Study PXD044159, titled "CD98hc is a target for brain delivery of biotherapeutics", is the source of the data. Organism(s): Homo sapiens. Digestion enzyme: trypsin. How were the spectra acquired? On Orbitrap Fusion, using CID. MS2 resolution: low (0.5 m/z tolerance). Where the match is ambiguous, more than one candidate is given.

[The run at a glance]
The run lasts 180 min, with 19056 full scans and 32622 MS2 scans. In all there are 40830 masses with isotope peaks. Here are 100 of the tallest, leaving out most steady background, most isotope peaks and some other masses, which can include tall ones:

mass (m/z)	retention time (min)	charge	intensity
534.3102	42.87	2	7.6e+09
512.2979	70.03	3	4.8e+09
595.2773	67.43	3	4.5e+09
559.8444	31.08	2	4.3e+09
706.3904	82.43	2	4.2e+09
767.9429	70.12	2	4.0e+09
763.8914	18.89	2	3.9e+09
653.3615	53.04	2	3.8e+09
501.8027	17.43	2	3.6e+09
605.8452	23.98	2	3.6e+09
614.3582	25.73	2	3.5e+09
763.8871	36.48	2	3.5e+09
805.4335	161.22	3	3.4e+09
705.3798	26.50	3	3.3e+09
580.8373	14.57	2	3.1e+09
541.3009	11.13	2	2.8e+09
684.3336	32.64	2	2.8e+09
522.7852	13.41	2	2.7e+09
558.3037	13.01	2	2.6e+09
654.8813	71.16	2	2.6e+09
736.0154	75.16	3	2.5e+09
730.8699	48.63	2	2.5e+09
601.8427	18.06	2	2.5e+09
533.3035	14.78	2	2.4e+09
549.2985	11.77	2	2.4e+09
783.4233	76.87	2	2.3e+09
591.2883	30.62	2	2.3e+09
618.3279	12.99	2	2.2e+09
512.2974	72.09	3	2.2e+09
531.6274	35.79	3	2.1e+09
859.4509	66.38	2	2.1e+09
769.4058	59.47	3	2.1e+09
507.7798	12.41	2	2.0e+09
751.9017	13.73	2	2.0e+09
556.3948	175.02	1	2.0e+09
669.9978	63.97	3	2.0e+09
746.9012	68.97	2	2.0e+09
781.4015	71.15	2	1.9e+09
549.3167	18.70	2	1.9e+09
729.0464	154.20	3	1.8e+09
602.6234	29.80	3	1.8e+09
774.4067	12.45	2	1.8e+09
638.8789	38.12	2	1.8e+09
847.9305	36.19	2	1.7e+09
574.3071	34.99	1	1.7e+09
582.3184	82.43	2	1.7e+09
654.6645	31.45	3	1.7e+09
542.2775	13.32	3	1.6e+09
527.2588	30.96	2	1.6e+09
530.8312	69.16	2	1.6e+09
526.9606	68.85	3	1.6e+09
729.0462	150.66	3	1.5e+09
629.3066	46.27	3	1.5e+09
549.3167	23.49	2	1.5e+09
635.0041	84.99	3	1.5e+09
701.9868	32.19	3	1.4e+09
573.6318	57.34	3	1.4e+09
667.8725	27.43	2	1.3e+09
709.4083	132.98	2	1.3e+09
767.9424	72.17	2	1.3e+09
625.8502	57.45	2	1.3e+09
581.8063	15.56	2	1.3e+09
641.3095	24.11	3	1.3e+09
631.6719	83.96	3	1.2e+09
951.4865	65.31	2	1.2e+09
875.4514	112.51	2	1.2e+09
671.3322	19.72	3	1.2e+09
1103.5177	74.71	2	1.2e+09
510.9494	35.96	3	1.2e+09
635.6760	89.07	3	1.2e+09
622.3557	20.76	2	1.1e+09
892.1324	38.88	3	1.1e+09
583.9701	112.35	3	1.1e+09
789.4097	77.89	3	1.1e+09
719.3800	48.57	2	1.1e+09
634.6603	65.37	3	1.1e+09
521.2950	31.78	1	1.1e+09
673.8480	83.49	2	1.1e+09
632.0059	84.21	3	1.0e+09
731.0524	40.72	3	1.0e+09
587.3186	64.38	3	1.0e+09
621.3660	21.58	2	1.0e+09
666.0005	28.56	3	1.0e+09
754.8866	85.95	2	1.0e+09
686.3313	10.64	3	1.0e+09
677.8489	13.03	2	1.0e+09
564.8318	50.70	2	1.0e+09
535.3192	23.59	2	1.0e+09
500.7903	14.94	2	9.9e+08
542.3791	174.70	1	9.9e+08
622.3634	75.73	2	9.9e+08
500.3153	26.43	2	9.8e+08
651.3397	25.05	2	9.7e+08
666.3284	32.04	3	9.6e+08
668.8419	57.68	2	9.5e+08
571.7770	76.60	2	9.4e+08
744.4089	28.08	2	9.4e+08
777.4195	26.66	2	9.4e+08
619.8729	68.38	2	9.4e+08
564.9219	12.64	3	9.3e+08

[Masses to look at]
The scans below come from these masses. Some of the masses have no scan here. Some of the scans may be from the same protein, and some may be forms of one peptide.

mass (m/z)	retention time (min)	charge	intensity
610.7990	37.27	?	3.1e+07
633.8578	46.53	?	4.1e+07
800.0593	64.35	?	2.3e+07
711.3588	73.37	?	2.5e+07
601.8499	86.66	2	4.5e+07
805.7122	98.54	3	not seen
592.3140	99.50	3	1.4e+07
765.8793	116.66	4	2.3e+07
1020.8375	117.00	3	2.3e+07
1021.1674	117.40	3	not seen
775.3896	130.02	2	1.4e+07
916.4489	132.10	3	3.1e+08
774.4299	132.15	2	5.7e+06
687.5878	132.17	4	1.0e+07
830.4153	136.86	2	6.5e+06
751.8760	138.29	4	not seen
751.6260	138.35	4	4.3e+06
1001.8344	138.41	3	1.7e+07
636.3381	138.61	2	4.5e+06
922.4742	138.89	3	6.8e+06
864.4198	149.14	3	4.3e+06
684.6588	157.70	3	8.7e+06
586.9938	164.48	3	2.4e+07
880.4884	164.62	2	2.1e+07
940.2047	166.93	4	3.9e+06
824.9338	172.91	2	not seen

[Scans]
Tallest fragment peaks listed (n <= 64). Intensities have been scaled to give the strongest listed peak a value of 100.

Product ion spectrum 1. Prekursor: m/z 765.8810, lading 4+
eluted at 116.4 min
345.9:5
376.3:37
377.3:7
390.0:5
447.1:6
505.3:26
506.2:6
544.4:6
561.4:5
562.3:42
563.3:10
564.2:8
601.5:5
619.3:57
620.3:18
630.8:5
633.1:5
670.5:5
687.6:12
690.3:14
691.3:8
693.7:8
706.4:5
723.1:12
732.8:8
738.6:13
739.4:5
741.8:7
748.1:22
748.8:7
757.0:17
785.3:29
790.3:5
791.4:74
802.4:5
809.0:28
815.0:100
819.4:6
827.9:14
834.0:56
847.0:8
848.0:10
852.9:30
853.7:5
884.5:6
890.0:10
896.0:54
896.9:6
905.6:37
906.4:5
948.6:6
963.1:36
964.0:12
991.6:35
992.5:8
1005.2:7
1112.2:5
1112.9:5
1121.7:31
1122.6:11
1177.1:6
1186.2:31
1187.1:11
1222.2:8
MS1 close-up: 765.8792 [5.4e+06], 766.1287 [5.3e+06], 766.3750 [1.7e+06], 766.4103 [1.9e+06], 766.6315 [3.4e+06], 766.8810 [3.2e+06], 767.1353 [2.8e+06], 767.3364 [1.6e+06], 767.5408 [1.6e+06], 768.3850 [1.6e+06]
Labelled peaks: 376.3 is y1 +K[TMT6plex] | 505.3 is y2 +E | 562.3 is y3 +G | 619.3 is y4 +G | 690.3 is y5 +A | 345.9 is y5++ | 819.4 is y6 +E | 809.0 is y13++ | 687.6 is b11++ | 723.1 is b12++ +A | 791.4 is b13++ +H | 848.0 is b14++ +L | 905.6 is b15++ +D | 963.1 is b16++ +D | 991.6 is b17++ +G | 1121.7 is b19++ +PY | 1186.2 is b20++ +E | 544.4 is y3-H2O | 1177.1 is b20-H2O++ | 377.3 is y1 M+1 | 506.2 is y2 M+1 | 563.3 is y3 M+1 | 620.3 is y4 M+1 | 691.3 is y5 M+1
Peptide: [TMT6plex]-VELC[Carbamidomethyl]AQGSADLAHLDDGPYEAGGEK[TMT6plex]
Conf.: 99%

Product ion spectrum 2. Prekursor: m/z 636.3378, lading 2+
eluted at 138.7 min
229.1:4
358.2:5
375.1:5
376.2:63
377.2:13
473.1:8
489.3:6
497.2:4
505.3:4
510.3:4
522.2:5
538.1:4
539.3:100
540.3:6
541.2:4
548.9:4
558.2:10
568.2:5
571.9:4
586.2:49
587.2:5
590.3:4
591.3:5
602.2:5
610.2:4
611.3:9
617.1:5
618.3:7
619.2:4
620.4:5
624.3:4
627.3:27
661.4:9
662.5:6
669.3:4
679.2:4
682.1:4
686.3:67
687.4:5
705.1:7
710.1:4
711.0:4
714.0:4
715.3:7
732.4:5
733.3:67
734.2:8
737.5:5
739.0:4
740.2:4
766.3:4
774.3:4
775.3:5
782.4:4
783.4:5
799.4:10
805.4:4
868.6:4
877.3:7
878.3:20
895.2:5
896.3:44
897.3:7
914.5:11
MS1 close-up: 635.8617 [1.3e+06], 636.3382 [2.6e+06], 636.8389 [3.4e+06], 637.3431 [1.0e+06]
Labelled peaks: 376.2 is y1 +K[TMT6plex] | 539.3 is y2 +Y | 686.3 is y3 +F | 799.4 is y4 +L | 914.5 is y5 +D | 229.1 is b2 +DL | 473.1 is b4 +ED | 586.2 is b5 +L | 733.3 is b6 +F | 896.3 is b7 +Y | 669.3 is y3-NH3 | 782.4 is y4-NH3 | 568.2 is b5-H2O | 715.3 is b6-H2O | 878.3 is b7-H2O | 558.2 is a5 | 627.3 is p-H2O++ | 377.2 is y1 M+1 | 540.3 is y2 M+1 | 587.2 is b5 M+1 | 687.4 is y3 M+1 | 734.2 is b6 M+1 | 897.3 is b7 M+1
Peptide: DLEDLFYK[TMT6plex]
Conf.: 99%

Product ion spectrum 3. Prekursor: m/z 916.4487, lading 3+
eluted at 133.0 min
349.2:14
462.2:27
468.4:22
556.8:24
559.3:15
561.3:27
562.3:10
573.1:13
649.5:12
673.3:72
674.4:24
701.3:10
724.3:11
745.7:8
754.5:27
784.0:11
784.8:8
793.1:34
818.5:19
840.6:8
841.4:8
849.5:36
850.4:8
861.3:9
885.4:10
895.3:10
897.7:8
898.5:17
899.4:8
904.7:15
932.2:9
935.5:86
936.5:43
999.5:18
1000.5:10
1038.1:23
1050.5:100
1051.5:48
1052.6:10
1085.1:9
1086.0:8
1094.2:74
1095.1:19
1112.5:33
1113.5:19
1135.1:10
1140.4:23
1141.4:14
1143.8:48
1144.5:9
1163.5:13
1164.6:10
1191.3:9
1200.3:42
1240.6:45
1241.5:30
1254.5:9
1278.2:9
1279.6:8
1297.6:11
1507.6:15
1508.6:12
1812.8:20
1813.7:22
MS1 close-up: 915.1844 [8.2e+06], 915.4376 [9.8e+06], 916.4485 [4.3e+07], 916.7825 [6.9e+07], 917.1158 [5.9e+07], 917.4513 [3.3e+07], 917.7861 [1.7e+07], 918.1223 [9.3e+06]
Labelled peaks: 349.2 is y3 +SSR | 462.2 is y4 +L | 561.3 is y5 +V | 724.3 is y6 +Y | 935.5 is y8 +PN | 468.4 is y8++ | 1050.5 is y9 +D | 1163.5 is y10 +L | 1507.6 is y14 | 754.5 is y14++ | 818.5 is y15++ +Q | 932.2 is y17++ +NL | 1038.1 is y19++ +PD | 559.3 is b3 +[TMT6plex]-TDL | 673.3 is b4 +N | 885.4 is b6 +PD | 999.5 is b7 +N | 1112.5 is b8 +L | 556.8 is b8++ | 1240.6 is b9 +Q | 1297.6 is b10 +G | 649.5 is b10++ | 793.1 is b13++ +GDD | 849.5 is b14++ +L | 1812.8 is b15 +D | 1094.2 is b18++ +PNY | 1143.8 is b19++ +V | 1200.3 is b20++ +L | 1279.6 is b10-H2O | 784.0 is b13-H2O++ | 840.6 is b14-H2O++ | 897.7 is b15-H2O++ | 1085.1 is b18-H2O++ | 1278.2 is b22-H2O++ | 562.3 is y5 M+1 | 674.4 is b4 M+1 | 936.5 is y8 M+1 | 1000.5 is b7 M+1 | 1051.5 is y9 M+1 | 1113.5 is b8 M+1 | 1164.6 is y10 M+1 | 1241.5 is b9 M+1 | 1508.6 is y14 M+1 | 1813.7 is b15 M+1
Peptide: [TMT6plex]-TDLNPDNLQGGDDLDPNYVLSSR
Conf.: 99%

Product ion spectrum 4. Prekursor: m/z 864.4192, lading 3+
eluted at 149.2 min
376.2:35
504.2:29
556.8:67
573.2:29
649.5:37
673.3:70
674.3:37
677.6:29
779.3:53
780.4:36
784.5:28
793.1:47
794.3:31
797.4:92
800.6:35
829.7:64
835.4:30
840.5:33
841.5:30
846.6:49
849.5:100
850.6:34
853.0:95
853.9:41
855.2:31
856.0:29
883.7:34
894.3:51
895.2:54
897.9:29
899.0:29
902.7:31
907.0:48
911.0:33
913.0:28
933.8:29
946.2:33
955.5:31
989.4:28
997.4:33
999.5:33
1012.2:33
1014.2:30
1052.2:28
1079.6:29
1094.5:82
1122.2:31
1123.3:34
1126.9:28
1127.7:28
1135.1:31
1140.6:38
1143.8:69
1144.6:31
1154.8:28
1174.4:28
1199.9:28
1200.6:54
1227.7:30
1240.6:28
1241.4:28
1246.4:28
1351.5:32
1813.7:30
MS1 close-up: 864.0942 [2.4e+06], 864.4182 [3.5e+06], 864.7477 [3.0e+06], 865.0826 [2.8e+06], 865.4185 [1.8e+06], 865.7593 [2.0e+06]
Compared with scan 3, the neutral mass is about 156.09 Da lighter. Recurring here: scan 3's b4, b7, b9, b13++, b14++, b19++ and b20++. Moved by the same mass: scan 3's y8 to 779.3 (y7 here), y9 to 894.3 (y8 here), y14 to 1351.5 (y13 here).
Labelled peaks: 779.3 is y7 | 894.3 is y8 +D | 1122.2 is y10 +DL | 1351.5 is y13 +GGD | 673.3 is b4 | 999.5 is b7 +PDN | 1240.6 is b9 +LQ | 677.6 is b11++ +GG | 793.1 is b13++ +DD | 849.5 is b14++ +L | 907.0 is b15++ +D | 955.5 is b16++ +P | 1012.2 is b17++ +N | 1143.8 is b19++ +YV | 1199.9 is b20++ +L | 989.4 is y9-H2O | 840.5 is b14-H2O++ | 897.9 is b15-H2O++ | 1094.5 is b18++ or b8-H2O | 674.3 is b4 M+1 | 1241.4 is b9 M+1
Peptide: [TMT6plex]-TDLNPDNLQGGDDLDPNYVLSS
Conf.: 90%

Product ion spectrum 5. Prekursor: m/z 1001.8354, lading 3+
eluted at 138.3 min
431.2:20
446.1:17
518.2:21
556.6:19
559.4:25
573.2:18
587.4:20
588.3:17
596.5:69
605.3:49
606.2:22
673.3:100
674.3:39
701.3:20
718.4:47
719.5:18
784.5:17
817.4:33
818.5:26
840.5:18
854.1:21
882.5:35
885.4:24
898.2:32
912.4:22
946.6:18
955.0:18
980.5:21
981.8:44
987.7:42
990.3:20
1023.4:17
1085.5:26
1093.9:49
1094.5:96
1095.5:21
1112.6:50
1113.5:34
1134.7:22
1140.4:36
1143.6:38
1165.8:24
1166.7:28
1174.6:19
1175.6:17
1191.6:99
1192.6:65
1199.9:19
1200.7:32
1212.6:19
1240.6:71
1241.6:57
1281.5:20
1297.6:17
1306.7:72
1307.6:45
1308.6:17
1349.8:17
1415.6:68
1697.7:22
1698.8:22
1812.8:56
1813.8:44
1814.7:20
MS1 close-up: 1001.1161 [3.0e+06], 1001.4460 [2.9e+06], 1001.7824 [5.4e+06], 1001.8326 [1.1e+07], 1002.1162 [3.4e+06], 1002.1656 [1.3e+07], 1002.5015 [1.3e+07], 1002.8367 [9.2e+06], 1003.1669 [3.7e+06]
Relative to scan 3, the neutral mass is about 256.16 Da heavier. Shared peaks include that scan's b6, b8, b9, b10, b15, b18++, b19++ and b20++. Shifted by that mass: scan 3's y3 to 605.3 (y5 here), y4 to 718.4 (y6 here), y5 to 817.4 (y7 here), y6 to 980.5 (y8 here), y8 to 1191.6 (y10 here).
Labelled peaks: 431.2 is y3 +R[Deamidated]VR | 518.2 is y4 +S | 605.3 is y5 +S | 718.4 is y6 +L | 817.4 is y7 +V | 980.5 is y8 +Y | 1094.5 is y9 +N | 1191.6 is y10 +P | 596.5 is y10++ | 1306.7 is y11 +D | 854.1 is y15++ | 882.5 is y16++ +G | 446.1 is b2 +[TMT6plex]-TD | 559.4 is b3 +L | 673.3 is b4 +N | 885.4 is b6 +PD | 1112.6 is b8 +NL | 1240.6 is b9 +Q | 1297.6 is b10 +G | 1697.7 is b14 | 1812.8 is b15 +D | 1093.9 is b18++ +PNY | 1143.6 is b19++ +V | 1199.9 is b20++ +L | 1415.6 is b24++ | 1174.6 is y10-NH3 | 840.5 is b14-H2O++ | 898.2 is b15-H2O++ | 1134.7 is b19-H2O++ | 1212.6 is a9 | 946.6 is y17++ or b16-H2O++ | 1085.5 is b18-H2O++ or b18-NH3++ | 606.2 is y5 M+1 | 674.3 is b4 M+1 | 719.5 is y6 M+1 | 1113.5 is b8 M+1 | 1175.6 is y10-NH3 M+1 | 1192.6 is y10 M+1 | 1241.6 is b9 M+1 | 1307.6 is y11 M+1 | 1698.8 is b14 M+1 | 1813.8 is b15 M+1
Peptide: [TMT6plex]-TDLNPDNLQGGDDLDPNYVLSSR[Deamidated]VR
Conf.: 85%
Other contenders: [TMT6plex]-TDLNPDNLQGGDDLDPNYVLSSRVR[Deamidated] [5%]
The doubt is over which residue is modified.

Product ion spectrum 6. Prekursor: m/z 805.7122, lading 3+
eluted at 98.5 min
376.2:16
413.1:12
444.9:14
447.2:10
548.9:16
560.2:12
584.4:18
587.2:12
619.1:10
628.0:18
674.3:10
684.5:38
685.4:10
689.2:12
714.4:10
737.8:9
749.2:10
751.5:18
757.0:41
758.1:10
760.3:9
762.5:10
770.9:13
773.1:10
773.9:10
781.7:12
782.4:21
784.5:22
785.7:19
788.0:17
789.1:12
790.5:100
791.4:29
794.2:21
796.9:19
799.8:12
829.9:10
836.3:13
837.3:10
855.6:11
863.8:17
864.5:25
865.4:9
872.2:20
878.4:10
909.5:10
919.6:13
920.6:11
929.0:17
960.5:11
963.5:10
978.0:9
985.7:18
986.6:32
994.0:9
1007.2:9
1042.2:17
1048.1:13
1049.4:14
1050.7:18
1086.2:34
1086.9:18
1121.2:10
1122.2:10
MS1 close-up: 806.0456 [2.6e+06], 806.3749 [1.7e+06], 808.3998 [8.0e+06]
Labelled peaks: 376.2 is y1 +K[TMT6plex] | 447.2 is y2 +A | 628.0 is y9++ | 684.5 is y10++ +L | 790.5 is y12++ +PD | 1050.7 is y16++ | 1086.2 is y17++ +A | 757.0 is y18+++ +P | 560.2 is b5 | 689.2 is b6 +E | 836.3 is b7 +F | 799.8 is p-H2O+++
Peptide: FPAEDEFPDLSAHNNHM[Oxidation]AK[TMT6plex]
Conf.: 98%

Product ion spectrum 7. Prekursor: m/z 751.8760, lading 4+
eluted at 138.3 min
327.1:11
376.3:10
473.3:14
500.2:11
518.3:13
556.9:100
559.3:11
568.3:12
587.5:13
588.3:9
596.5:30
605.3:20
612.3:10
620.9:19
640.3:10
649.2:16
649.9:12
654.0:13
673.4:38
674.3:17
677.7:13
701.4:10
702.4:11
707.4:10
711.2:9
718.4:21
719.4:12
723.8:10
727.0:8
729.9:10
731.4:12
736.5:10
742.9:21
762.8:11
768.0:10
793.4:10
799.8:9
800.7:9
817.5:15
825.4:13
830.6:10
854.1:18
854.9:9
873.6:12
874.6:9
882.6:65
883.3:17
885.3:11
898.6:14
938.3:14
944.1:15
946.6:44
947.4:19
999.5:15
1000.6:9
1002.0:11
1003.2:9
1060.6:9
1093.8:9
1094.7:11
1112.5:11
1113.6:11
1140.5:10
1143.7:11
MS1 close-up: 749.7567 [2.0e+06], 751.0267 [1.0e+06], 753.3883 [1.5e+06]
Labelled peaks: 596.5 is y10++ | 768.0 is y13++ +DLD | 825.4 is y14++ +D | 854.1 is y15++ +G | 882.6 is y16++ +G | 946.6 is y17++ +Q | 559.3 is b3 +[TMT6plex]-TDL | 673.4 is b4 +N | 999.5 is b7 +PDN | 1112.5 is b8 +L | 556.9 is b8++ | 1094.7 is y9 or b18++ | 674.3 is b4 M+1 | 1000.6 is b7 M+1
Peptide: [TMT6plex]-TDLNPDNLQGGDDLDPN[Deamidated]YVLSSRVR selected as M+1
Conf.: 75%

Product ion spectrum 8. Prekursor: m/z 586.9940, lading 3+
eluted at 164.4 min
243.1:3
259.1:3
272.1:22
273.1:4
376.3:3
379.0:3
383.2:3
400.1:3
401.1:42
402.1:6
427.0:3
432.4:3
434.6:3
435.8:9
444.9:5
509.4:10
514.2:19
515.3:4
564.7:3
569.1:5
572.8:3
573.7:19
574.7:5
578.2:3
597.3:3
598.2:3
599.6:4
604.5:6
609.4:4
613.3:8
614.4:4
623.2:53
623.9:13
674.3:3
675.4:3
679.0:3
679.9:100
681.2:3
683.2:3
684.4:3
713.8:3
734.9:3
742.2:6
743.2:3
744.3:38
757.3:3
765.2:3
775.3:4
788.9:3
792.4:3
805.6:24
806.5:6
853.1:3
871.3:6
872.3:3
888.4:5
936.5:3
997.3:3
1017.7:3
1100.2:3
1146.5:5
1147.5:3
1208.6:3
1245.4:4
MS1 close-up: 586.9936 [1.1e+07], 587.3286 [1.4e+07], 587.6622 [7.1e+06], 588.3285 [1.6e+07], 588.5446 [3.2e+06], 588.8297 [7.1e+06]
Labelled peaks: 272.1 is y2 +PR | 401.1 is y3 +E | 514.2 is y4 +L | 613.3 is y5 +V | 871.3 is y7 +EE | 674.3 is b4 | 775.3 is b5 +T | 888.4 is b6 +L | 509.4 is b7++ +E | 1146.5 is b8 +E | 573.7 is b8++ | 623.2 is b9++ +V | 679.9 is b10++ +L | 744.3 is b11++ +E | 383.2 is y3-H2O | 757.3 is b5-H2O | 435.8 is b6-H2O++ | 402.1 is y3 M+1 | 515.3 is y4 M+1 | 614.4 is y5 M+1 | 872.3 is y7 M+1 | 1147.5 is b8 M+1
Peptide: [TMT6plex]-TELTTLEEVLEPR
Conf.: 99%

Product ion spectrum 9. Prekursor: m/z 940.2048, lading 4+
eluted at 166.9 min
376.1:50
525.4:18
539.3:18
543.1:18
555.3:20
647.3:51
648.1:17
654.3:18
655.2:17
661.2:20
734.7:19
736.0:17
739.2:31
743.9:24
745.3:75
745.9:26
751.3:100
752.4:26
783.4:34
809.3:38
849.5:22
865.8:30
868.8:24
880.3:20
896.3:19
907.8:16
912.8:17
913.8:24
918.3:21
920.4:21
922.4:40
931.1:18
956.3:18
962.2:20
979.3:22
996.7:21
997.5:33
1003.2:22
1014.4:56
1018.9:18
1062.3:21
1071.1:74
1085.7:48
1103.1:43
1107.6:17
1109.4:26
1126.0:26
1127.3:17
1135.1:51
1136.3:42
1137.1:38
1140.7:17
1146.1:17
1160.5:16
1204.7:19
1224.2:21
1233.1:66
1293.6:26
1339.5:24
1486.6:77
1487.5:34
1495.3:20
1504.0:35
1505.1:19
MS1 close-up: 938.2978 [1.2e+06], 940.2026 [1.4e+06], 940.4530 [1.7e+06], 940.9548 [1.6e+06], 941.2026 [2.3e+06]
Labelled peaks: 539.3 is y2 +YK[TMT6plex] | 654.3 is y3 +D | 751.3 is y4 +P | 880.3 is y5 +E | 1293.6 is y9 | 647.3 is y9++ | 745.3 is y11++ +PV | 809.3 is y12++ +Q | 922.4 is y14++ +IL | 1109.4 is b8 | 1339.5 is b10 +DD | 1486.6 is b11 +F | 743.9 is b11++ | 1014.4 is b16++ | 1071.1 is b17++ +L | 1135.1 is b18++ +Q | 1233.1 is b20++ +PV | 1504.0 is b25++ | 1126.0 is b18-H2O++ | 1224.2 is b20-H2O++ | 1495.3 is b25-H2O++ | 376.1 is y1 or y4++ | 752.4 is y4 M+1 | 1487.5 is b11 M+1
Peptide: [TMT6plex]-SIDDTSNFDDFPESDILQPVPNTTEPDYK[TMT6plex]
Conf.: 99%

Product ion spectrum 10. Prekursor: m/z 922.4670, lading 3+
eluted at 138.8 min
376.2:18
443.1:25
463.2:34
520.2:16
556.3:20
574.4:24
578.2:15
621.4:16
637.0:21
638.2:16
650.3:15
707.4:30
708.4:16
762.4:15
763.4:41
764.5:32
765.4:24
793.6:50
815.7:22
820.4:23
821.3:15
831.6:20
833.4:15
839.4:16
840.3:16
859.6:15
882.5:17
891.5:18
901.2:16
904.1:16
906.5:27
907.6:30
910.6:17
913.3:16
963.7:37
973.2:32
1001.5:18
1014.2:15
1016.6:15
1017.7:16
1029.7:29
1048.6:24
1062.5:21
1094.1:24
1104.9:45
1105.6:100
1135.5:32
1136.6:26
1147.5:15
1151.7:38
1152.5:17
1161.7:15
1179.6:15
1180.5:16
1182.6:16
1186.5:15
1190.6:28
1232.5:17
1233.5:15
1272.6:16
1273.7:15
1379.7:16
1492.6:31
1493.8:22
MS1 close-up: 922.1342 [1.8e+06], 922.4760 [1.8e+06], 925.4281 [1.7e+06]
Labelled peaks: 376.2 is y1 +K[TMT6plex] | 463.2 is y2 +S | 578.2 is y3 +D | 707.4 is y4 +E | 820.4 is y5 +L | 1048.6 is y7 +DL | 1135.5 is y8 +S | 1272.6 is y9 +H | 637.0 is y9++ | 831.6 is y12++ +EFL | 1001.5 is y15++ +PNE | 650.3 is b3 +[TMT6plex]-EQY | 763.4 is b4 +I | 1232.5 is b8 | 1379.7 is b9 +F | 1492.6 is b10 +L | 973.2 is b14++ | 1029.7 is b15++ +L | 1094.1 is b16++ +E | 1151.7 is b17++ +D | 907.6 is b13-H2O++ | 708.4 is y4 M+1 | 821.3 is y5 M+1 | 1136.6 is y8 M+1 | 1233.5 is b8 M+1 | 1273.7 is y9 M+1 | 1493.8 is b10 M+1
Peptide: [TMT6plex]-EQYIPNEEFLHSDLLEDSK[TMT6plex] selected as M+1
Conf.: 50%
Other contenders: [TMT6plex]-EQYIPN[Deamidated]EEFLHSDLLEDSK[TMT6plex] [25%]; [TMT6plex]-EQ[Deamidated]YIPNEEFLHSDLLEDSK[TMT6plex] [5%]

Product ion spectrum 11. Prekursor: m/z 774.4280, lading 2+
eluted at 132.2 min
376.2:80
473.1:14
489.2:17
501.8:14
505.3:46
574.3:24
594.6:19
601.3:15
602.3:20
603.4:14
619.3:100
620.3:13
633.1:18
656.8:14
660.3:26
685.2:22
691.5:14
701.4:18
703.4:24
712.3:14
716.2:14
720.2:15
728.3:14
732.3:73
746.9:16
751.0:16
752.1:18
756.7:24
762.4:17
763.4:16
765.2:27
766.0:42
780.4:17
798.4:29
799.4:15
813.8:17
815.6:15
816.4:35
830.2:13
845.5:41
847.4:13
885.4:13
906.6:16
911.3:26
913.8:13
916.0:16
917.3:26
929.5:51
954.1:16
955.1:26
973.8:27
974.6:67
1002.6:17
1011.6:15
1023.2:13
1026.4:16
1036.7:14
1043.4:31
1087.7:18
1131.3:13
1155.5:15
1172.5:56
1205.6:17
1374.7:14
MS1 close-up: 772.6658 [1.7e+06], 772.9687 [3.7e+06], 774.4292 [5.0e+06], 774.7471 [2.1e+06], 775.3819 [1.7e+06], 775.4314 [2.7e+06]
Labelled peaks: 376.2 is y1 +K[TMT6plex] | 505.3 is y2 +E | 619.3 is y3 +N | 732.3 is y4 +L | 845.5 is y5 +I | 974.6 is y6 +E | 1087.7 is y7 +L | 660.3 is y9++ +MT | 574.3 is b5 | 703.4 is b6 +E | 816.4 is b7 +I | 929.5 is b8 +L | 1043.4 is b9 +N | 1172.5 is b10 +E | 602.3 is y3-NH3 | 685.2 is b6-H2O | 798.4 is b7-H2O | 1026.4 is b9-NH3 | 1155.5 is b10-NH3 | 620.3 is y3 M+1 | 799.4 is b7-H2O M+1
Peptide: VEMTLEILNEK[TMT6plex]
Conf.: 99%

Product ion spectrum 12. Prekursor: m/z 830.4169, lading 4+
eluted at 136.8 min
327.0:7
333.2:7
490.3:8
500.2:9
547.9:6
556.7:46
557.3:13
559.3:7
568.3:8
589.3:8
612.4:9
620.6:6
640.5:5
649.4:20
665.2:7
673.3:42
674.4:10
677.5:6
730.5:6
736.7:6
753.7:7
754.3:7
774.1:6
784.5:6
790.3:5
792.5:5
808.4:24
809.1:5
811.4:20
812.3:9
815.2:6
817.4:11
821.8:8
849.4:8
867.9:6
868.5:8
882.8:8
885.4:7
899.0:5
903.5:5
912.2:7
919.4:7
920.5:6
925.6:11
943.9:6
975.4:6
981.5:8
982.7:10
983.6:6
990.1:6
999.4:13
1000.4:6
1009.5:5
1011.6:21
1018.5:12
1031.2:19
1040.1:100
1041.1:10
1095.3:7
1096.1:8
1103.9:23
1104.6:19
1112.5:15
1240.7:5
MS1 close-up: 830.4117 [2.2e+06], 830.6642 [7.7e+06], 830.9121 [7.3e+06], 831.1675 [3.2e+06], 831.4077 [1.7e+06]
Labelled peaks: 333.2 is y3 +TGR | 811.4 is y14++ | 982.7 is y17++ +DDL | 1103.9 is y20++ +QGG | 559.3 is b3 +[TMT6plex]-TDL | 673.3 is b4 +N | 885.4 is b6 +PD | 999.4 is b7 +N | 500.2 is b7++ | 1112.5 is b8 +L | 556.7 is b8++ | 1240.7 is b9 +Q | 849.4 is b14++ | 868.5 is b6-NH3 | 981.5 is b7-H2O | 649.4 is b10++ or y17-H2O+++ | 674.4 is b4 M+1 | 1000.4 is b7 M+1
Peptide: [TMT6plex]-TDLNPDNLQGGDDLDPN[Deamidated]YVLSSRVRTGR selected as M+1
Conf.: 85%

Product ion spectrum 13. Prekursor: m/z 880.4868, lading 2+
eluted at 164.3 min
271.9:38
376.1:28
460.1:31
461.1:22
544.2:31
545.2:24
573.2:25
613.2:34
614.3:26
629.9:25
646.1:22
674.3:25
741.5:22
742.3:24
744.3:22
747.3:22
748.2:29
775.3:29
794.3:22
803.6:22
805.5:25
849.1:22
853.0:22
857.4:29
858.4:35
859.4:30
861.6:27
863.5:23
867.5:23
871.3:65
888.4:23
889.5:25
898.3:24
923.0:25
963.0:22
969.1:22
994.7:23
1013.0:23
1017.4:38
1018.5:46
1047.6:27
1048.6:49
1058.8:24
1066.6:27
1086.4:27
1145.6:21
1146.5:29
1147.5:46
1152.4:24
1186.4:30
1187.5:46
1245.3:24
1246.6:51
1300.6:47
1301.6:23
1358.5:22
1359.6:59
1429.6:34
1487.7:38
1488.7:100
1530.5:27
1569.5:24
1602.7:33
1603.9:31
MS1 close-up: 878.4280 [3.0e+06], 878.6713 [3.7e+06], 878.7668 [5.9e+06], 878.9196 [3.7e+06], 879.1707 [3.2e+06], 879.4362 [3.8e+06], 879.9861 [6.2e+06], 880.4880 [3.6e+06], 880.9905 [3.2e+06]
Labelled peaks: 271.9 is y2 +PR | 613.2 is y5 +VLE | 742.3 is y6 +E | 871.3 is y7 +E | 1186.4 is y10 +TTL | 460.1 is b2 +[TMT6plex]-TE | 573.2 is b3 +L | 674.3 is b4 +T | 775.3 is b5 +T | 888.4 is b6 +L | 1017.4 is b7 +E | 1146.5 is b8 +E | 1487.7 is b11 +VLE | 747.3 is a5
Peptide: [TMT6plex]-TELTTLEEVLEPR selected as M+1
Conf.: 99%

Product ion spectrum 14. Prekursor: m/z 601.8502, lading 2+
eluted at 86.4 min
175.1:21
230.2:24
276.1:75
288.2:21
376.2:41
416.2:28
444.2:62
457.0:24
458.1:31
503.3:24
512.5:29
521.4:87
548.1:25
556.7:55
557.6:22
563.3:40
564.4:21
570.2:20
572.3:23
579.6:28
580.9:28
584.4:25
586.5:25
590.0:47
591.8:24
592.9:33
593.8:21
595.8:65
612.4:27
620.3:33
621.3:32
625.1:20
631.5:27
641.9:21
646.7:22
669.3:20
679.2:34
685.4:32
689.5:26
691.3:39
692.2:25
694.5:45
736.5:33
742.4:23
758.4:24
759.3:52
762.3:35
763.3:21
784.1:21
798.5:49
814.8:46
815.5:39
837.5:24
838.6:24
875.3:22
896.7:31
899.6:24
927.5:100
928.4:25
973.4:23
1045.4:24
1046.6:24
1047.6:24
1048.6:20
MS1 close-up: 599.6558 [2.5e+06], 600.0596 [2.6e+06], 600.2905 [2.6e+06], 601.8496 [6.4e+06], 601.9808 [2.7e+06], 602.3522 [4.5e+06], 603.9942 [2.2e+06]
Labelled peaks: 175.1 is y1 +R | 276.1 is y2 +T | 631.5 is y5 +ILE | 759.3 is y6 +Q | 444.2 is b2 +[TMT6plex]-VD | 572.3 is b3 +Q | 685.4 is b4 +I | 798.5 is b5 +L | 927.5 is b6 +E | 742.4 is y6-NH3 | 416.2 is a2 | 592.9 is p-H2O++ | 928.4 is b6 M+1
Peptide: [TMT6plex]-VDQILETR
Conf.: 95%

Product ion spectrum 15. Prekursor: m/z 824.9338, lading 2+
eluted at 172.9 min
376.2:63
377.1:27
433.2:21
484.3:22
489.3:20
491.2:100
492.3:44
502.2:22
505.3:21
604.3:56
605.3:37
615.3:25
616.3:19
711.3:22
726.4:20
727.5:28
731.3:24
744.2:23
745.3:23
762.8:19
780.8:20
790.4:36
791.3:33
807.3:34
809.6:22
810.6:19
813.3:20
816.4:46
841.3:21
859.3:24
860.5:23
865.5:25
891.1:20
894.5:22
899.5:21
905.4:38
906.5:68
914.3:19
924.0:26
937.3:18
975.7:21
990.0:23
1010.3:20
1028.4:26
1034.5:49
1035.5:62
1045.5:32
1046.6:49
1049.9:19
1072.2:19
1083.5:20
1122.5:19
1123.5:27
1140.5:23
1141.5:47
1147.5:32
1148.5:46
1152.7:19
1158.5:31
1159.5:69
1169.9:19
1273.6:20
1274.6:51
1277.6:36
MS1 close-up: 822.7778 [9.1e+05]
Labelled peaks: 376.2 is y1 +K[TMT6plex] | 491.2 is y2 +D | 604.3 is y3 +L | 790.4 is y4 +W | 905.4 is y5 +D | 1034.5 is y6 +E | 1147.5 is y7 +I | 502.2 is b5 | 615.3 is b6 +I | 744.2 is b7 +E | 859.3 is b8 +D | 1045.5 is b9 +W | 1158.5 is b10 +L | 1273.6 is b11 +D | 484.3 is b5-H2O | 841.3 is b8-H2O | 1140.5 is b10-H2O | 492.3 is y2 M+1
Peptide: STLAEIEDWLDK[TMT6plex]
Conf.: 99%

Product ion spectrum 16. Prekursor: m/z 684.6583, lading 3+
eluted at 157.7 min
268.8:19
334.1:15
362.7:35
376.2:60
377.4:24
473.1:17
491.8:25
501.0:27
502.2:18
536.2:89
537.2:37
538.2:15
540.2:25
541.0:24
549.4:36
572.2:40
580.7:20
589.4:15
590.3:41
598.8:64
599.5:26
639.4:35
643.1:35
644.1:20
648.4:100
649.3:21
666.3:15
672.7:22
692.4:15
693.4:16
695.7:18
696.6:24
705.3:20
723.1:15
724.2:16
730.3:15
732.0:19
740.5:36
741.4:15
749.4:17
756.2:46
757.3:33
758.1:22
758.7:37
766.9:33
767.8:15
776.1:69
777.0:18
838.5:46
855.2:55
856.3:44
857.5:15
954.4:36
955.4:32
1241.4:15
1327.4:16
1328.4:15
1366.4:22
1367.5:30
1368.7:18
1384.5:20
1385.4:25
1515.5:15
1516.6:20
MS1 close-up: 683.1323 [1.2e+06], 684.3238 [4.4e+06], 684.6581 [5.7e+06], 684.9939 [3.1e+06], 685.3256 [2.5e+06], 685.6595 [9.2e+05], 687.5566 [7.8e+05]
Labelled peaks: nothing assigned
Peptide: not identified

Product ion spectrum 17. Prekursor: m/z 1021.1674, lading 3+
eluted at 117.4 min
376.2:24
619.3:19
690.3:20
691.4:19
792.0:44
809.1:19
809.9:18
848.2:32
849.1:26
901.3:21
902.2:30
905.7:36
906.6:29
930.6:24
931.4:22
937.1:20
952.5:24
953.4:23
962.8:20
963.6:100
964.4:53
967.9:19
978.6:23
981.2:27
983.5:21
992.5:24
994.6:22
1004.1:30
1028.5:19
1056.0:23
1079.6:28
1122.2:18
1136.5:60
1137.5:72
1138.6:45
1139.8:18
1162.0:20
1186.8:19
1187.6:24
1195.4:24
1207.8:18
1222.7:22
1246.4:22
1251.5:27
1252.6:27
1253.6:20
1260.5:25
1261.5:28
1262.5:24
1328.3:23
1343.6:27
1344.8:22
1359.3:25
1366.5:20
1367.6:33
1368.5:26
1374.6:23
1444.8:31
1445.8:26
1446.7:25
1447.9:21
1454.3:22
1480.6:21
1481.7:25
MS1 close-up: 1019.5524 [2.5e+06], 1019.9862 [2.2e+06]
Compared with scan 1, the neutral mass is about 0.99 Da heavier. Recurring here: that scan's b14++, b15++, b19++, y1, y4, y5 and y13++.
Labelled peaks: 376.2 is y1 +K[TMT6plex] | 619.3 is y4 +GGE | 690.3 is y5 +A | 1079.6 is y8 +PYE | 1136.5 is y9 +G | 1251.5 is y10 +D | 1366.5 is y11 +D | 809.1 is y13++ +HL | 901.3 is y15++ +LA | 1246.4 is y22++ | 1367.6 is y24++ +EL | 1261.5 is b10 | 1374.6 is b11 +L | 792.0 is b13++ +AH | 848.2 is b14++ +L | 905.7 is b15++ +D | 963.6 is b16++ +D | 1122.2 is b19++ +GPY | 1186.8 is b20++ +E | 1343.6 is b24++ | 1252.6 is y10 M+1 | 1262.5 is b10 M+1
Peptide: [TMT6plex]-VELC[Carbamidomethyl]AQ[Deamidated]GSADLAHLDDGPYEAGGEK[TMT6plex]
Conf.: 70%

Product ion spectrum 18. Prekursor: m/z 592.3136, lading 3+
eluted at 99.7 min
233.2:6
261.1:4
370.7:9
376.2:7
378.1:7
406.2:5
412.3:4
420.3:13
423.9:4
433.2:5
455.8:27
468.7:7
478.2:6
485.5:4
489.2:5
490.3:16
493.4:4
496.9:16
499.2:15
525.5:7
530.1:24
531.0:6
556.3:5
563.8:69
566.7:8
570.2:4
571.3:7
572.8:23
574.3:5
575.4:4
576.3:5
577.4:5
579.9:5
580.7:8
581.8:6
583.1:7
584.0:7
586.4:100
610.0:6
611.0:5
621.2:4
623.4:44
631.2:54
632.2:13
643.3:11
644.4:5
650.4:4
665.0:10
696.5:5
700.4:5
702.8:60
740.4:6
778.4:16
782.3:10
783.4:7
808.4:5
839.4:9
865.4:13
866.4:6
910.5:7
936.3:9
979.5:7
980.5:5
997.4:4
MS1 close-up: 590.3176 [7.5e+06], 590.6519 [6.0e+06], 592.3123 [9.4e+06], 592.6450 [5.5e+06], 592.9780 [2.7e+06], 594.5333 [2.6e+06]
Labelled peaks: 530.1 is y4 | 631.2 is y5 +T | 778.4 is y6 +F | 865.4 is y7 +S | 936.3 is y8 +A | 468.7 is y8++ | 566.7 is y10++ +PV | 643.3 is b4 | 740.4 is b5 +P | 370.7 is b5++ | 839.4 is b6 +V | 420.3 is b6++ | 910.5 is b7 +A | 455.8 is b7++ | 499.2 is b8++ +S | 572.8 is b9++ +F | 490.3 is b8-H2O++ | 563.8 is b9-H2O++ | 623.4 is y11++ or b10++ | 586.4 is p-H2O+++ | 531.0 is y4 M+1 | 632.2 is y5 M+1 | 644.4 is b4 M+1 | 866.4 is y7 M+1
Peptide: [TMT6plex]-QGDLPVASFTPEER
Conf.: 90%

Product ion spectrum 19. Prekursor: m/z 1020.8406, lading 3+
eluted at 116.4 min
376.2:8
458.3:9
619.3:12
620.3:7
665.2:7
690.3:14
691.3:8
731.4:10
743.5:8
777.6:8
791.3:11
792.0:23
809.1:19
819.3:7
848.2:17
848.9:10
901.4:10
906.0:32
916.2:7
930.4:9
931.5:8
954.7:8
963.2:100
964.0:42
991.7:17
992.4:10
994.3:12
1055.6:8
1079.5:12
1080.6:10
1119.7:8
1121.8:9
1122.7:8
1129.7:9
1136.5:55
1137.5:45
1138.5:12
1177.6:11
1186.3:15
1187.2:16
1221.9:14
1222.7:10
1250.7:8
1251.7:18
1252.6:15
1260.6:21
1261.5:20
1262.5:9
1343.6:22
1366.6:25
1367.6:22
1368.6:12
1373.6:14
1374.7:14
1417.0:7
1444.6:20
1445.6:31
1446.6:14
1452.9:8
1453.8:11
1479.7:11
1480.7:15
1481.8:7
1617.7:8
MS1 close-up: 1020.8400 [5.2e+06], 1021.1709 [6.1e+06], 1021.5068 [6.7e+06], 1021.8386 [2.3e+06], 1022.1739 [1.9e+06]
Same neutral mass as scan 1, at another charge and at about the same time. Recurring here: that scan's b16++, b17++, b20++, y1, y4, y5, y6 and y13++.
Labelled peaks: 376.2 is y1 +K[TMT6plex] | 619.3 is y4 +GGE | 690.3 is y5 +A | 819.3 is y6 +E | 1079.5 is y8 +PY | 1136.5 is y9 +G | 1251.7 is y10 +D | 1366.6 is y11 +D | 1479.7 is y12 +L | 809.1 is y13++ +H | 901.4 is y15++ +LA | 994.3 is y17++ +AD | 777.6 is y21+++ | 458.3 is b2 +[TMT6plex]-VE | 731.4 is b4 +LC[Carbamidomethyl] | 930.4 is b6 +AQ | 1260.6 is b10 | 1373.6 is b11 +L | 1444.6 is b12 +A | 791.3 is b13++ +H | 848.2 is b14++ +L | 963.2 is b16++ +DD | 991.7 is b17++ +G | 1186.3 is b20++ +PYE | 1221.9 is b21++ +A | 691.3 is y5 M+1 | 1080.6 is y8 M+1 | 1137.5 is y9 M+1 | 1252.6 is y10 M+1 | 1261.5 is b10 M+1 | 1367.6 is y11 M+1 | 1374.7 is b11 M+1
Peptide: [TMT6plex]-VELC[Carbamidomethyl]AQGSADLAHLDDGPYEAGGEK[TMT6plex]
Conf.: 99%

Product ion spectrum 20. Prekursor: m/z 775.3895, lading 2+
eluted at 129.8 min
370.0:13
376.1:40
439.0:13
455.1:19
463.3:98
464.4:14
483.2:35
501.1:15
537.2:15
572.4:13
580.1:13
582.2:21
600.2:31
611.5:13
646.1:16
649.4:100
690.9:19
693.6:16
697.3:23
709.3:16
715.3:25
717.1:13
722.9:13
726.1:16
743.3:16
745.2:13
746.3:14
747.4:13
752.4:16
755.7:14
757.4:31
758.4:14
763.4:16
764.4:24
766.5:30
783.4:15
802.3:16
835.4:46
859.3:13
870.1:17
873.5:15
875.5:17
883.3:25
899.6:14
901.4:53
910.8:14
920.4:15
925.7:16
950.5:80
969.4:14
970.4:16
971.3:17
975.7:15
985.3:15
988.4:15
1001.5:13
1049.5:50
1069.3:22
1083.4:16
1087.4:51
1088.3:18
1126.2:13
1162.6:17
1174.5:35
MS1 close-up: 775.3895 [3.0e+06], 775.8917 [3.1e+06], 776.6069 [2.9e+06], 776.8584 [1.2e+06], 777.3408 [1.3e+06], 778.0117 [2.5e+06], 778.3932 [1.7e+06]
Labelled peaks: 376.1 is y1 +K[TMT6plex] | 463.3 is y2 +S | 649.4 is y3 +W | 835.4 is y4 +W | 950.5 is y5 +D | 1049.5 is y6 +V | 1162.6 is y7 +I | 501.1 is b4 | 600.2 is b5 +V | 715.3 is b6 +D | 901.4 is b7 +W | 1087.4 is b8 +W | 1174.5 is b9 +S | 370.0 is b3-H2O | 483.2 is b4-H2O | 582.2 is b5-H2O | 697.3 is b6-H2O | 883.3 is b7-H2O | 1069.3 is b8-H2O | 766.5 is p-H2O++ | 464.4 is y2 M+1 | 1088.3 is b8 M+1
Peptide: EEEIVDWWSK[TMT6plex]
Conf.: 99%

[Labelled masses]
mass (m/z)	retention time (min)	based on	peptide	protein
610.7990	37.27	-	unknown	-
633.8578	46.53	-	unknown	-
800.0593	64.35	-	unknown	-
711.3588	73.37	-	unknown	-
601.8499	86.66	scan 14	[TMT6plex]-VDQILETR	ITGA7
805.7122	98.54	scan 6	FPAEDEFPDLSAHNNHM[Oxidation]AK[TMT6plex]	CKB
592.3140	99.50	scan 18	[TMT6plex]-QGDLPVASFTPEER	EPM2AIP1
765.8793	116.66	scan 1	[TMT6plex]-VELC[Carbamidomethyl]AQGSADLAHLDDGPYEAGGEK[TMT6plex]	ITGA7
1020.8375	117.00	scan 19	[TMT6plex]-VELC[Carbamidomethyl]AQGSADLAHLDDGPYEAGGEK[TMT6plex]	ITGA7
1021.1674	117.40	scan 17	[TMT6plex]-VELC[Carbamidomethyl]AQ[Deamidated]GSADLAHLDDGPYEAGGEK[TMT6plex] (uncertain)	ITGA7, if the peptide is right
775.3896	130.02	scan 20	EEEIVDWWSK[TMT6plex]	MYOF
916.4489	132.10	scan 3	[TMT6plex]-TDLNPDNLQGGDDLDPNYVLSSR	CKB
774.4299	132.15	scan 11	VEMTLEILNEK[TMT6plex]	MYOF
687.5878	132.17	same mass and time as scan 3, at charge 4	[TMT6plex]-TDLNPDNLQGGDDLDPNYVLSSR	CKB
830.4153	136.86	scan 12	[TMT6plex]-TDLNPDNLQGGDDLDPN[Deamidated]YVLSSRVRTGR selected as M+1	CKB
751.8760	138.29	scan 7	[TMT6plex]-TDLNPDNLQGGDDLDPN[Deamidated]YVLSSRVR selected as M+1 (uncertain)	CKB, if the peptide is right
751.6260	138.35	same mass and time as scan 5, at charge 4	[TMT6plex]-TDLNPDNLQGGDDLDPNYVLSSR[Deamidated]VR (site uncertain)	CKB
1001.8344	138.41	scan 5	[TMT6plex]-TDLNPDNLQGGDDLDPNYVLSSR[Deamidated]VR (site uncertain)	CKB
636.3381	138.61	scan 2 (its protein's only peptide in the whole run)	DLEDLFYK[TMT6plex]	SRSF9 (rests on one peptide)
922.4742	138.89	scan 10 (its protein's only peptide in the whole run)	[TMT6plex]-EQYIPNEEFLHSDLLEDSK[TMT6plex] selected as M+1 (uncertain)	NAT1, if the peptide is right (rests on one peptide)
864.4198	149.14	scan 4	[TMT6plex]-TDLNPDNLQGGDDLDPNYVLSS	CKB
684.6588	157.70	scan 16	unknown	-
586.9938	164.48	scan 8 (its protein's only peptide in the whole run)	[TMT6plex]-TELTTLEEVLEPR	TTYH1 (rests on one peptide)
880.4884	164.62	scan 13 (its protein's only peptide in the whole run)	[TMT6plex]-TELTTLEEVLEPR selected as M+1	TTYH1 (rests on one peptide)
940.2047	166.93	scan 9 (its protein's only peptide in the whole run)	[TMT6plex]-SIDDTSNFDDFPESDILQPVPNTTEPDYK[TMT6plex]	STK38L (rests on one peptide)
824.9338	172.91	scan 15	STLAEIEDWLDK[TMT6plex]	MYOF

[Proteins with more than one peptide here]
- Scans 1, 14 and 19: 2 peptides of Integrin alpha-7 (ITGA7, Q13683). These scans cover residues 150-157 and 228-252 of its 1181 residues. Scan 17 may belong here too.
- Scans 3, 4, 5, 6 and 12: 5 peptides of Creatine kinase B-type (CKB, P12277). These scans cover residues 14-32 and 108-135 of its 381 residues. Scan 7 may belong here too.
- Scans 11, 15 and 20: 3 peptides of Myoferlin (MYOF, Q9NZM1). These scans cover residues 749-760, 1447-1456 and 1966-1976 of its 2061 residues.